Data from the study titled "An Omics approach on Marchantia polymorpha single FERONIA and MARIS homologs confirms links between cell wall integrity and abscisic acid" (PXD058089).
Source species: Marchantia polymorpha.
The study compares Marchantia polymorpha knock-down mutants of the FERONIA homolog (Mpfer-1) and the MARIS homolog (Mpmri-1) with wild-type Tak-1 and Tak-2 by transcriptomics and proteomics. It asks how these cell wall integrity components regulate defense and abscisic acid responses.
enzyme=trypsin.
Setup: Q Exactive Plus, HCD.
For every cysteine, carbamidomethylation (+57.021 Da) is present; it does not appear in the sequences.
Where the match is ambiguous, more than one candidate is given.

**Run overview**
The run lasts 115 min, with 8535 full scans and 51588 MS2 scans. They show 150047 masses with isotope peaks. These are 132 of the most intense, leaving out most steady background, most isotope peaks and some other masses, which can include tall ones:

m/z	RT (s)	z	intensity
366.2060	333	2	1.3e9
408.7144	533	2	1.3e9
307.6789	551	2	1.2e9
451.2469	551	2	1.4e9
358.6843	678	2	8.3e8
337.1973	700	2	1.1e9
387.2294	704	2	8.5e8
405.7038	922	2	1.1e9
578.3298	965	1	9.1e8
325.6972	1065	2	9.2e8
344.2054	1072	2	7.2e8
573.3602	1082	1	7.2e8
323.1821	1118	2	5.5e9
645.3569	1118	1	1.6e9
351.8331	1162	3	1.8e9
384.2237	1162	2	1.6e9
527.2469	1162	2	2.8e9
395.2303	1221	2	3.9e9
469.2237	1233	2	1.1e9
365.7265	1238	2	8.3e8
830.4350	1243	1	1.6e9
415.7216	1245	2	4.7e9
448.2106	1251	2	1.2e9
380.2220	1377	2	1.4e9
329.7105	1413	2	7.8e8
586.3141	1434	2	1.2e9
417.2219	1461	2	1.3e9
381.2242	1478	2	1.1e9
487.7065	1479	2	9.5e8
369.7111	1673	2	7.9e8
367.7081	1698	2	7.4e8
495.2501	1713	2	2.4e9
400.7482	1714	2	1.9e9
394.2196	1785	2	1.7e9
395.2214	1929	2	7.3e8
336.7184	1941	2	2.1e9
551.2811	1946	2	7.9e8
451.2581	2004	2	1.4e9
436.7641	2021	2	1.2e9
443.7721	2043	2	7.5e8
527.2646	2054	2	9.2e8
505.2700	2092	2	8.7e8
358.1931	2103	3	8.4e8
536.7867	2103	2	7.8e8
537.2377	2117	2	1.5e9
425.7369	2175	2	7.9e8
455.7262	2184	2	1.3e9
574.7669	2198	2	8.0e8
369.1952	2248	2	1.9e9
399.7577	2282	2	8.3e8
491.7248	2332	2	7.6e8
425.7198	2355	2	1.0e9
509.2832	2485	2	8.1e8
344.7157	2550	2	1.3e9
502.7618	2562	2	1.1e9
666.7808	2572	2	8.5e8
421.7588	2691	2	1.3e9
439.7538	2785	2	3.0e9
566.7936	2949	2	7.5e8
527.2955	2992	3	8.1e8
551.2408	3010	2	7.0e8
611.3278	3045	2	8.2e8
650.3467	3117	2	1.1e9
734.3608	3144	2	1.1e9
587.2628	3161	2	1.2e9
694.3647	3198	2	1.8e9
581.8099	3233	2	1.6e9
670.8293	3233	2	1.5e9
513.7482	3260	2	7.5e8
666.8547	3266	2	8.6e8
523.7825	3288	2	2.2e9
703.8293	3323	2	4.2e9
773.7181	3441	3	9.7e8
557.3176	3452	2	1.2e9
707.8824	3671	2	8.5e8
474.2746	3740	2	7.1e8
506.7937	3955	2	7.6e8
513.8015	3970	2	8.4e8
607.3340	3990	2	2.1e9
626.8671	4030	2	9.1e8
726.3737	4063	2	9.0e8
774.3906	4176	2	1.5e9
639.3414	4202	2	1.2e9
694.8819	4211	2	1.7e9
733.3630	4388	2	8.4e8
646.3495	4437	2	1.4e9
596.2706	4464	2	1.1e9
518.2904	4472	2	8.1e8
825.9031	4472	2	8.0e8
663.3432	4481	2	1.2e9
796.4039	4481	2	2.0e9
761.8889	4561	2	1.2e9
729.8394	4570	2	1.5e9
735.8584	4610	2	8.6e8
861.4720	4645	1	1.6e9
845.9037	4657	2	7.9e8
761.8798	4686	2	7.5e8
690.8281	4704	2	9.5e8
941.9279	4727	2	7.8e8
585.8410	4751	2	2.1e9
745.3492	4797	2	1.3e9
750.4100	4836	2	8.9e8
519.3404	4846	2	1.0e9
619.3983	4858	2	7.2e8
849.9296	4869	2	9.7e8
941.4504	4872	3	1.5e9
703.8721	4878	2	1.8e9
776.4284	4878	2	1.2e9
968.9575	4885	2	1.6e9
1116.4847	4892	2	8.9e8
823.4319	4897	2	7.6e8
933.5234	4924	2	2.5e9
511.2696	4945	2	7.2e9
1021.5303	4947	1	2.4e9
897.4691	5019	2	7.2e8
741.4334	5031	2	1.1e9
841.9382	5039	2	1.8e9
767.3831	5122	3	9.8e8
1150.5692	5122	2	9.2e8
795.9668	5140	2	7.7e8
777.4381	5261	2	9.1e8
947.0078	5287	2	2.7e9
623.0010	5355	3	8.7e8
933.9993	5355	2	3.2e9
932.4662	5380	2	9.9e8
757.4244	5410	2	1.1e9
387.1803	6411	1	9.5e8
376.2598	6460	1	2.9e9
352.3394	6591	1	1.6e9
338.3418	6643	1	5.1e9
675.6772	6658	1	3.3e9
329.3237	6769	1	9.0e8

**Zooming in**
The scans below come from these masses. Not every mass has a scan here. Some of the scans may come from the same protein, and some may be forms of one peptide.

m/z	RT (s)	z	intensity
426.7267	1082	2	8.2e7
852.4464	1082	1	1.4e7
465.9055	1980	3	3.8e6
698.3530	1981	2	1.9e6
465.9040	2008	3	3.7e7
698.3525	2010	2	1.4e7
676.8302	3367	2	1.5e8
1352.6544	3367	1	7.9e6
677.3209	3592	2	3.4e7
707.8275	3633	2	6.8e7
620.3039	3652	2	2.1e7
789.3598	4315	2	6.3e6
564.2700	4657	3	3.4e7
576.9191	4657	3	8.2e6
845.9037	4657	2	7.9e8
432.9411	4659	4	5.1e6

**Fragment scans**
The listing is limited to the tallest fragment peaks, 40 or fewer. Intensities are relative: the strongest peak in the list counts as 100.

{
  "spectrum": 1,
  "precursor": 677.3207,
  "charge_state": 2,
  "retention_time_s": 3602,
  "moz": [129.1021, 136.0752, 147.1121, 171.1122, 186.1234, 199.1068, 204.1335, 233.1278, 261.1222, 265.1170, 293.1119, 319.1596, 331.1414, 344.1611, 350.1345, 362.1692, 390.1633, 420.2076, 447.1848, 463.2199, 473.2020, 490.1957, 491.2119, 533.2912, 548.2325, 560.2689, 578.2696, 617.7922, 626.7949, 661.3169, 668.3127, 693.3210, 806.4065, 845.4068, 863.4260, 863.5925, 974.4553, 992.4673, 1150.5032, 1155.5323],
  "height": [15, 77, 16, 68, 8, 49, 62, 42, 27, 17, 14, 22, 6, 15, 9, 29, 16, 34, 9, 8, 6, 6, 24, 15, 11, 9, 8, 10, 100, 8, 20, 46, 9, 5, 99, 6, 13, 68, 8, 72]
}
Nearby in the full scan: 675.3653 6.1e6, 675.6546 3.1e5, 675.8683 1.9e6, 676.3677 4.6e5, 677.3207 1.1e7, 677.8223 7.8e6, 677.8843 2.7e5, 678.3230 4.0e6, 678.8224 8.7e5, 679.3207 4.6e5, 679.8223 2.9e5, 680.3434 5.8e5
First choice: TPYEGICLTN[Deamidated]GK, 0.99
Marked peaks:
mz,ion
147.1121,y1
204.1335,y2
319.1596,y3
420.2076,y4
533.2912,y5
693.3210,y6
806.4065,y7
863.4260,y8
992.4673,y9
1155.5323,y10
578.2696,y10^2
626.7949,y11^2
199.1068,b2
362.1692,b3
491.2119,b4
548.2325,b5
661.3169,b6
1150.5032,b10
129.1021,y1-18
186.1234,y2-18
974.4553,y9-18
617.7922,y11-18^2
344.1611,b3-18
473.2020,b4-18
171.1122,a2
463.2199,a4
668.3127,parent-18^2
233.1278,PY-28 internal
261.1222,PY internal
265.1170,YE-28 internal
293.1119,YE internal
331.1414,GIC internal
350.1345,YEG internal
390.1633,PYE internal
447.1848,PYEG internal
490.1957,CLTN[Deamidated] internal
560.2689,PYEGI internal
136.0752,immonium Y

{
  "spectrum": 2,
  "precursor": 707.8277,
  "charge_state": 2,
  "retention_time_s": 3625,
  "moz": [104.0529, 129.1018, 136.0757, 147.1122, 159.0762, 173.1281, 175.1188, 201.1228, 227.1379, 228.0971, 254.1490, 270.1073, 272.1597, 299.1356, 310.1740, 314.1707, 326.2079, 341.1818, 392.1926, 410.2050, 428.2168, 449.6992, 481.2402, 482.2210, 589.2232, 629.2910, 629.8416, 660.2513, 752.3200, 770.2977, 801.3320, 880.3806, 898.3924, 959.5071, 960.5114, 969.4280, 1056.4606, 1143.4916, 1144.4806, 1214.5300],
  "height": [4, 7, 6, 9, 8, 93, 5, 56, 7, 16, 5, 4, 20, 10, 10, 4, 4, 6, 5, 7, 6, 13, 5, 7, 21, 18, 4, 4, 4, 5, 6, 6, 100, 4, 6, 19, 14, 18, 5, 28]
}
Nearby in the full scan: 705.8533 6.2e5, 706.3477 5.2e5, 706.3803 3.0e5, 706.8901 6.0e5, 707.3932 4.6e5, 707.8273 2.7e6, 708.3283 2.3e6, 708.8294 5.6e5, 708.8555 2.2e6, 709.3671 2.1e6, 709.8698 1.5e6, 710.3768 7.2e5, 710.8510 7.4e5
First choice: SIASSAPGDFGDYK, 0.99
Marked peaks:
mz,ion
147.1122,y1
310.1740,y2
482.2210,y4
629.2910,y5
801.3320,y7
898.3924,y8
449.6992,y8^2
969.4280,y9
1056.4606,y10
1143.4916,y11
1214.5300,y12
201.1228,b2
272.1597,b3
129.1018,y1-18
880.3806,y8-18
254.1490,b3-18
341.1818,b4-18
428.2168,b5-18
173.1281,a2
159.0762,AS internal
270.1073,PGD internal
589.2232,PGDFGD internal
136.0757,immonium Y

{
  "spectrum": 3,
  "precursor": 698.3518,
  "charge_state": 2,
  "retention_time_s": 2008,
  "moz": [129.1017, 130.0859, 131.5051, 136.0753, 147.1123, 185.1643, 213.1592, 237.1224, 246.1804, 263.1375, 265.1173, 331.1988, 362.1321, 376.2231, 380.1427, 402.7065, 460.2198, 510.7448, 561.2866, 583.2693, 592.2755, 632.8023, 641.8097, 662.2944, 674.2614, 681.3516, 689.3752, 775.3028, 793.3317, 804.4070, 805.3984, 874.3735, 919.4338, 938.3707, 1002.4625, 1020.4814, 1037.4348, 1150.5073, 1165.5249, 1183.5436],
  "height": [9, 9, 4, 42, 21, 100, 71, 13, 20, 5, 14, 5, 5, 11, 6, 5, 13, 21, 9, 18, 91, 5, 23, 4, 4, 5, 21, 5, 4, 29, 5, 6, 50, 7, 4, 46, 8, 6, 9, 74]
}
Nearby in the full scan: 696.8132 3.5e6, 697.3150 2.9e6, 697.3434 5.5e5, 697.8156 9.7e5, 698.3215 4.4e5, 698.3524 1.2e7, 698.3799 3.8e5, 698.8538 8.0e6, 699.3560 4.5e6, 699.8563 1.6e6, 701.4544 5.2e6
First choice: LVYTN[Deamidated]DKGEEVK, 0.99
Marked peaks:
mz,ion
147.1123,y1
246.1804,y2
561.2866,y5
689.3752,y6
804.4070,y7
402.7065,y7^2
919.4338,y8
460.2198,y8^2
1020.4814,y9
510.7448,y9^2
1183.5436,y10
592.2755,y10^2
641.8097,y11^2
213.1592,b2
376.2231,b3
129.1017,y1-18
130.0859,y1-17
1002.4625,y9-18
1165.5249,y10-18
583.2693,y10-18^2
632.8023,y11-18^2
185.1643,a2
237.1224,YT-28 internal
263.1375,VY internal
265.1173,YT internal
362.1321,YTN[Deamidated]-18 internal
380.1427,YTN[Deamidated] internal
136.0753,immonium Y

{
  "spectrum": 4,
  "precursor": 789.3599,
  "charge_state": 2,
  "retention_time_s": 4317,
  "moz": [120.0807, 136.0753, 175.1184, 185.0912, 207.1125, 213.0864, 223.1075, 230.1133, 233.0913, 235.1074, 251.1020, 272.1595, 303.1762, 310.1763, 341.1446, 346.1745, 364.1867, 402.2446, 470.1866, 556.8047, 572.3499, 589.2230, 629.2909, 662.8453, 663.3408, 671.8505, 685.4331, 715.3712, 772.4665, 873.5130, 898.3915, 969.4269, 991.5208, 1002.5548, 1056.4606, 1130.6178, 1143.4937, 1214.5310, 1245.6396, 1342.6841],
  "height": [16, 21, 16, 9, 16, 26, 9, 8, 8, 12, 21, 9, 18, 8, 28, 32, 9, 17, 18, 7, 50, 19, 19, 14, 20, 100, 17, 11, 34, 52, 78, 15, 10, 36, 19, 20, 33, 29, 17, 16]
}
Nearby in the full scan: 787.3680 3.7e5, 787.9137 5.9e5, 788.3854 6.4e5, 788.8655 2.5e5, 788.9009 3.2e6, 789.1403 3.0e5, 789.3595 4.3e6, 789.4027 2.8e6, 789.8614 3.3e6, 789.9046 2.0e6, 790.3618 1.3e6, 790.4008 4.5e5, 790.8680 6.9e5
Relative to scan 2, the neutral mass is about 163.06 Da heavier. Shared peaks include scan 2's y2, y5, y8, y9, y10, y11 and y12. Shifted by that mass: scan 2's b2 to 364.1867 (b3 here).
First choice: YSIASSAPGDFGDYK, 0.99
Marked peaks:
mz,ion
310.1763,y2
629.2909,y5
898.3915,y8
969.4269,y9
1056.4606,y10
1143.4937,y11
1214.5310,y12
251.1020,b2
364.1867,b3
233.0913,b2-18
346.1745,b3-18
223.1075,a2
272.1595,SIA internal
341.1446,APGD internal
589.2230,PGDFGD internal
120.0807,immonium F
136.0753,immonium Y

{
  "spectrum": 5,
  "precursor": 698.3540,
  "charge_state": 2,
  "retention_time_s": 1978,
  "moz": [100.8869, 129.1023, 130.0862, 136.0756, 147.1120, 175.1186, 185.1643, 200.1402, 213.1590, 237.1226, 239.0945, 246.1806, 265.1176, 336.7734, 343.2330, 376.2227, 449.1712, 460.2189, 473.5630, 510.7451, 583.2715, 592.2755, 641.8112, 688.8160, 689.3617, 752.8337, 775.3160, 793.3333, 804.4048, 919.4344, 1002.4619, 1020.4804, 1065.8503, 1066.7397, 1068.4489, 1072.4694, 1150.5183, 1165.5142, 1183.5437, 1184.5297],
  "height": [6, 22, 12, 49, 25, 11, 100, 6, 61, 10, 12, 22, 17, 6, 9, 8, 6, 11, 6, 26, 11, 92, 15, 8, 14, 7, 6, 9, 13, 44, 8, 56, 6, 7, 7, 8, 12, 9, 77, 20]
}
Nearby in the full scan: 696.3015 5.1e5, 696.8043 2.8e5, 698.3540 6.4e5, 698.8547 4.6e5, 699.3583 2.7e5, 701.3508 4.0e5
The same precursor as scan 3. Recurring here: scan 3's y7, y8, y8^2, y9, y9^2, y10, y10^2 and y11^2.
First choice: LVYTN[Deamidated]DKGEEVK, 0.99
Marked peaks:
mz,ion
147.1120,y1
246.1806,y2
804.4048,y7
919.4344,y8
460.2189,y8^2
1020.4804,y9
510.7451,y9^2
1183.5437,y10
592.2755,y10^2
641.8112,y11^2
213.1590,b2
376.2227,b3
1150.5183,b10
129.1023,y1-18
130.0862,y1-17
1002.4619,y9-18
583.2715,y10-18^2
185.1643,a2
237.1226,YT-28 internal
265.1176,YT internal
136.0756,immonium Y

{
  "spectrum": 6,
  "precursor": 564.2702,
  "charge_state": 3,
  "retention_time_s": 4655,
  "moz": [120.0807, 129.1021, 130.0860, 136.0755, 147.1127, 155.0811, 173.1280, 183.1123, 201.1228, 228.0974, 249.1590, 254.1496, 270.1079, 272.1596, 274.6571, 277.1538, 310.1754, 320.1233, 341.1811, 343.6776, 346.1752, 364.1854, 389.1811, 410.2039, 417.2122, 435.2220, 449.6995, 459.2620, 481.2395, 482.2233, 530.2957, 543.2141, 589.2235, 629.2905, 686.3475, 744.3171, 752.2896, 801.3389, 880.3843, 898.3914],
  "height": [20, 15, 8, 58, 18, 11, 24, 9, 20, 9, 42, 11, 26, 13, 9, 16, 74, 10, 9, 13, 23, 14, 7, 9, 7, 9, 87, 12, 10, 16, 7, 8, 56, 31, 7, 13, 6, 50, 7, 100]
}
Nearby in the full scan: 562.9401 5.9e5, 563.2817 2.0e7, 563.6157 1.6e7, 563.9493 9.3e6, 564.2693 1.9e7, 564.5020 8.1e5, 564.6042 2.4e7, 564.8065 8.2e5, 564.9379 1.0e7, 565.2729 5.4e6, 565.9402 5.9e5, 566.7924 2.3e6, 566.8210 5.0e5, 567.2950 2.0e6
Relative to scan 4, this peptide measures about 113.08 Da heavier. Recurring here: scan 4's y2, y5 and y8. Shifted by that mass: scan 4's b2 to 364.1854 (b3 here).
First choice: LYSIASSAPGDFGDYK, 0.99
Marked peaks:
mz,ion
147.1127,y1
310.1754,y2
482.2233,y4
629.2905,y5
744.3171,y6
801.3389,y7
898.3914,y8
449.6995,y8^2
277.1538,b2
364.1854,b3
129.1021,y1-18
130.0860,y1-17
880.3843,y8-18
346.1752,b3-18
459.2620,b4-18
530.2957,b5-18
249.1590,a2
155.0811,PG internal
173.1280,SI-28 internal
183.1123,SI-18 internal
201.1228,SI internal
254.1496,SIA-18 internal
270.1079,PGD internal
272.1596,SIA internal
320.1233,GDF internal
435.2220,YSIA internal
589.2235,PGDFGD internal
120.0807,immonium F
136.0755,immonium Y

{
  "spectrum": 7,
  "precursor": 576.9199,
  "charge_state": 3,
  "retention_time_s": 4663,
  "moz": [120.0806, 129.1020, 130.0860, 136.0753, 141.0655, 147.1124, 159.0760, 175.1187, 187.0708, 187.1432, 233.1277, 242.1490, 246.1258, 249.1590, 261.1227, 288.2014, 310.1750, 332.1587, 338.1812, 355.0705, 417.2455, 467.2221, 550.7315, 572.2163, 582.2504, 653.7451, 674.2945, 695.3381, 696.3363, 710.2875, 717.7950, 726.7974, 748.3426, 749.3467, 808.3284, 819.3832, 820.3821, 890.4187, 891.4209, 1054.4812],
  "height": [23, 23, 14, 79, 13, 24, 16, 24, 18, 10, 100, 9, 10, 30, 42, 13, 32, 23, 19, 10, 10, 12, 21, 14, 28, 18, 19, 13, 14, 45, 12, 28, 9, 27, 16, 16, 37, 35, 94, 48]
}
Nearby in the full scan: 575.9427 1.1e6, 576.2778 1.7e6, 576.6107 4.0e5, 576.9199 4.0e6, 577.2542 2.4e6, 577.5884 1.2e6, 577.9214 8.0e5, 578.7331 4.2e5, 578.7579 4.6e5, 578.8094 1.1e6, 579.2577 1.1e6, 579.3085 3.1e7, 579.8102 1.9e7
First choice: LYSIASSAPGDFGDYK and a calcium ion in place of two protons (+37.947 Da), position not fixed by the fragments, 0.40; alternatively something unlisted, 0.60
Marked peaks:
mz,ion
147.1124,y1
310.1750,y2
726.7974,y14^2
808.3284,y15^2
129.1020,y1-18
130.0860,y1-17
717.7950,y14-18^2
249.1590,a2
120.0806,immonium F
136.0753,immonium Y

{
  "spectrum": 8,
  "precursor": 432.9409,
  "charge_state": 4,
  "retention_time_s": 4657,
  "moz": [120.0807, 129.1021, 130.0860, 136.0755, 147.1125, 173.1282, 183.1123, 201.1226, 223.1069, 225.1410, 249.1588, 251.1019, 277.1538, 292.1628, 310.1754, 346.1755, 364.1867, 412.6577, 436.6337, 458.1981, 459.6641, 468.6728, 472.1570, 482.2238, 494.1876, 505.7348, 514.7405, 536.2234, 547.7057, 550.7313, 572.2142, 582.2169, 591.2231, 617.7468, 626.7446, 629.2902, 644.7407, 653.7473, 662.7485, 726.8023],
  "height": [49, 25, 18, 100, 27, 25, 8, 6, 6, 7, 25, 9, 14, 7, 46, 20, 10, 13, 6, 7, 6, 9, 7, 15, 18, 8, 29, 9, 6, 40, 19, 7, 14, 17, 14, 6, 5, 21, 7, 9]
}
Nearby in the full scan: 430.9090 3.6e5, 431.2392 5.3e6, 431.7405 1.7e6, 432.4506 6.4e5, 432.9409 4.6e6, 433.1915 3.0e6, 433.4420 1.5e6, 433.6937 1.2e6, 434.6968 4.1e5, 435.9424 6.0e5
Against scan 6, this peptide measures about 37.95 Da heavier. Recurring here: that scan's b2, b3, y1, y2, y4 and y5. Shifted by that mass, divided by the ion's charge: scan 6's y8^2 to 468.6728.
First choice: LYSIASSAPGDFGDYK with a calcium ion in place of two protons (+37.947 Da) (unlocalised), 0.90
Marked peaks:
mz,ion
147.1125,y1
310.1754,y2
482.2238,y4
629.2902,y5
468.6728,y8^2
547.7057,y10^2
591.2231,y11^2
626.7446,y12^2
726.8023,y14^2
277.1538,b2
364.1867,b3
129.1021,y1-18
130.0860,y1-17
292.1628,y2-18
459.6641,y8-18^2
582.2169,y11-18^2
346.1755,b3-18
249.1588,a2
173.1282,SI-28 internal
183.1123,SI-18 internal
201.1226,SI internal
223.1069,YS-28 internal
251.1019,YS internal
120.0807,immonium F
136.0755,immonium Y

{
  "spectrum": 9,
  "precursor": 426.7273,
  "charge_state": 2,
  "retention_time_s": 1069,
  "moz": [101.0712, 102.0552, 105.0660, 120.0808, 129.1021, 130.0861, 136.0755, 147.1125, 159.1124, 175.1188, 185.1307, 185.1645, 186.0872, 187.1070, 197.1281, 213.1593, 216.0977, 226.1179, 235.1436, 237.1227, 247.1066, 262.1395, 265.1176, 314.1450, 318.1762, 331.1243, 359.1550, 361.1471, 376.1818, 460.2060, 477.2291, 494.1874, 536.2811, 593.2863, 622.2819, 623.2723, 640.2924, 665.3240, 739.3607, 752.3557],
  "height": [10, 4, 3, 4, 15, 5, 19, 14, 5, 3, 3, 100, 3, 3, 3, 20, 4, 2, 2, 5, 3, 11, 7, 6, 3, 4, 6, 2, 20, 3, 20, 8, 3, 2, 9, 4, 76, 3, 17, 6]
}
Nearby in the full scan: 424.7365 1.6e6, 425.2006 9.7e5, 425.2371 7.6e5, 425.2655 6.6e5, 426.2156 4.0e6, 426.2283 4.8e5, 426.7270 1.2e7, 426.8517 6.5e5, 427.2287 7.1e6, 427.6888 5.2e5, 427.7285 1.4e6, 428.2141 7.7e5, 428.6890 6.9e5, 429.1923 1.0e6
Compared with scan 3, the neutral mass is about 543.25 Da lighter. The peaks in common include that scan's b2 and y1. Moved by the same mass: that scan's y8 to 376.1818 (y3 here), y9 to 477.2291 (y4 here), y10 to 640.2924 (y5 here).
First choice: LVYTNDK, 0.99
Marked peaks:
mz,ion
147.1125,y1
262.1395,y2
376.1818,y3
477.2291,y4
640.2924,y5
739.3607,y6
213.1593,b2
129.1021,y1-18
130.0861,y1-17
359.1550,y3-17
460.2060,y4-17
622.2819,y5-18
623.2723,y5-17
185.1645,a2
216.0977,TN internal
237.1227,YT-28 internal
247.1066,YT-18 internal
265.1176,YT internal
331.1243,TND internal
494.1874,YTND internal
136.0755,immonium Y

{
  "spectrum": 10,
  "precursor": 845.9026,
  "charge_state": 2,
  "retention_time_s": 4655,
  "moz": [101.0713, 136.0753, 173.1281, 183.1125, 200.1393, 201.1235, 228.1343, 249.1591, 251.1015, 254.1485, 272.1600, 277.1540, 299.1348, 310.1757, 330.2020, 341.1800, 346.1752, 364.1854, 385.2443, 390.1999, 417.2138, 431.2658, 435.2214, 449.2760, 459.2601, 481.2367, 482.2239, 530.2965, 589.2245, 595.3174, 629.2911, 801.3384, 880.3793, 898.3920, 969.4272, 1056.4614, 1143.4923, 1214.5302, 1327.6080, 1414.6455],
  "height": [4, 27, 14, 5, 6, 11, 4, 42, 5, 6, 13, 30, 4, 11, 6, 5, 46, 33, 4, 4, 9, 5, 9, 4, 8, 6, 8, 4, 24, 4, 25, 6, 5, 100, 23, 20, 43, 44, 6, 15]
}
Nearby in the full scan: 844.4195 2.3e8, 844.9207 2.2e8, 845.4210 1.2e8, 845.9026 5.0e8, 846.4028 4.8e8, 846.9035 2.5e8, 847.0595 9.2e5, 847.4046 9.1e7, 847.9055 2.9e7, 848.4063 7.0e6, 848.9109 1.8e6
Same neutral mass as scan 6, in a different charge state and at about the same time. Shared peaks include scan 6's b2, b3, y2, y4, y5, y7 and y8.
First choice: LYSIASSAPGDFGDYK, 0.99
Marked peaks:
mz,ion
310.1757,y2
482.2239,y4
629.2911,y5
801.3384,y7
898.3920,y8
969.4272,y9
1056.4614,y10
1143.4923,y11
1214.5302,y12
1327.6080,y13
1414.6455,y14
277.1540,b2
364.1854,b3
880.3793,y8-18
346.1752,b3-18
459.2601,b4-18
530.2965,b5-18
249.1591,a2
173.1281,SI-28 internal
183.1125,SI-18 internal
201.1235,SI internal
251.1015,YS internal
254.1485,SIA-18 internal
272.1600,SIA internal
435.2214,YSIA internal
589.2245,PGDFGD internal
136.0753,immonium Y

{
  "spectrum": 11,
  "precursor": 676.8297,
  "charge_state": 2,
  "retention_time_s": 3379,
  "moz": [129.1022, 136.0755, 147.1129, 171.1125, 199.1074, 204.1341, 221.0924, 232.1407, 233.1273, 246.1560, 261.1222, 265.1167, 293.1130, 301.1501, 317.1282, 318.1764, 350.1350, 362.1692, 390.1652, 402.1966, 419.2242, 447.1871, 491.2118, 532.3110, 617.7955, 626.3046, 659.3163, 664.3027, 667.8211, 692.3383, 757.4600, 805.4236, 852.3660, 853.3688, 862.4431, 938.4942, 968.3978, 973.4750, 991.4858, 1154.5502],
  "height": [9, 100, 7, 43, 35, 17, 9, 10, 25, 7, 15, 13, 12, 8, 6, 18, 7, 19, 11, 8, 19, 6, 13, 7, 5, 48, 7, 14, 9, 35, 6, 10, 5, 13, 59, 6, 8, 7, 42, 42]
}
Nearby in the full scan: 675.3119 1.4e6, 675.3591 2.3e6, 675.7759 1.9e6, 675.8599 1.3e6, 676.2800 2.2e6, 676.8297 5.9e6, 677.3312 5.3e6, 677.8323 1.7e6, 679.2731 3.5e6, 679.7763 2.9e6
Against scan 1, this peptide measures about 0.98 Da lighter. The peaks in common include that scan's b2, b3, b4, y1 and y2. Moved by the same mass: scan 1's y3 to 318.1764, y4 to 419.2242, y5 to 532.3110, y6 to 692.3383, y7 to 805.4236.
First choice: TPYEGICLTNGK, 0.99
Marked peaks:
mz,ion
147.1129,y1
204.1341,y2
318.1764,y3
419.2242,y4
532.3110,y5
692.3383,y6
805.4236,y7
862.4431,y8
991.4858,y9
1154.5502,y10
626.3046,y11^2
199.1074,b2
362.1692,b3
491.2118,b4
129.1022,y1-18
301.1501,y3-17
402.1966,y4-17
973.4750,y9-18
617.7955,y11-17^2
171.1125,a2
667.8211,parent-18^2
233.1273,PY-28 internal
261.1222,PY internal
265.1167,YE-28 internal
293.1130,YE internal
350.1350,YEG internal
390.1652,PYE internal
447.1871,PYEG internal
136.0755,immonium Y

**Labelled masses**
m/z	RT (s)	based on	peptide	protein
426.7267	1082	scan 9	LVYTNDK	Ferredoxin--NADP reductase, chloroplastic (A0A176WBD1)
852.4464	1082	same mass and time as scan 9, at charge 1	LVYTNDK	Ferredoxin--NADP reductase, chloroplastic (A0A176WBD1)
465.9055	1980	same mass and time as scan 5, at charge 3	LVYTN[Deamidated]DKGEEVK	Ferredoxin--NADP reductase, chloroplastic (A0A176WBD1)
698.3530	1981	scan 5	LVYTN[Deamidated]DKGEEVK	Ferredoxin--NADP reductase, chloroplastic (A0A176WBD1)
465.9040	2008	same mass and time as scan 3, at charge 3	LVYTN[Deamidated]DKGEEVK	Ferredoxin--NADP reductase, chloroplastic (A0A176WBD1)
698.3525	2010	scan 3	LVYTN[Deamidated]DKGEEVK	Ferredoxin--NADP reductase, chloroplastic (A0A176WBD1)
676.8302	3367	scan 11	TPYEGICLTNGK	Ferredoxin--NADP reductase, chloroplastic (A0A176WBD1)
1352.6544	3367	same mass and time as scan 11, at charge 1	TPYEGICLTNGK	Ferredoxin--NADP reductase, chloroplastic (A0A176WBD1)
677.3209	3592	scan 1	TPYEGICLTN[Deamidated]GK	Ferredoxin--NADP reductase, chloroplastic (A0A176WBD1)
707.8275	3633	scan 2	SIASSAPGDFGDYK	Ferredoxin--NADP reductase, chloroplastic (A0A176WBD1)
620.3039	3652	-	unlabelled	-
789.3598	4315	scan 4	YSIASSAPGDFGDYK	Ferredoxin--NADP reductase, chloroplastic (A0A176WBD1)
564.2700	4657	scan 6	LYSIASSAPGDFGDYK	Ferredoxin--NADP reductase, chloroplastic (A0A176WBD1)
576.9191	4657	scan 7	LYSIASSAPGDFGDYK with a calcium ion in place of two protons (+37.947 Da) (unlocalised) (only a guess)	Ferredoxin--NADP reductase, chloroplastic (A0A176WBD1), if the peptide is right
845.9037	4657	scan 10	LYSIASSAPGDFGDYK	Ferredoxin--NADP reductase, chloroplastic (A0A176WBD1)
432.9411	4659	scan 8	LYSIASSAPGDFGDYK with a calcium ion in place of two protons (+37.947 Da); the site is not settled	Ferredoxin--NADP reductase, chloroplastic (A0A176WBD1)

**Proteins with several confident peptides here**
- Scans 1, 2, 3, 4, 5, 6, 8, 9, 10 and 11: 6 peptides of Ferredoxin--NADP reductase, chloroplastic (AXG93_3612s1120, A0A176WBD1). These scans cover residues 95-106, 153-168 and 177-188 of its 373 residues. Scan 7 may belong here too.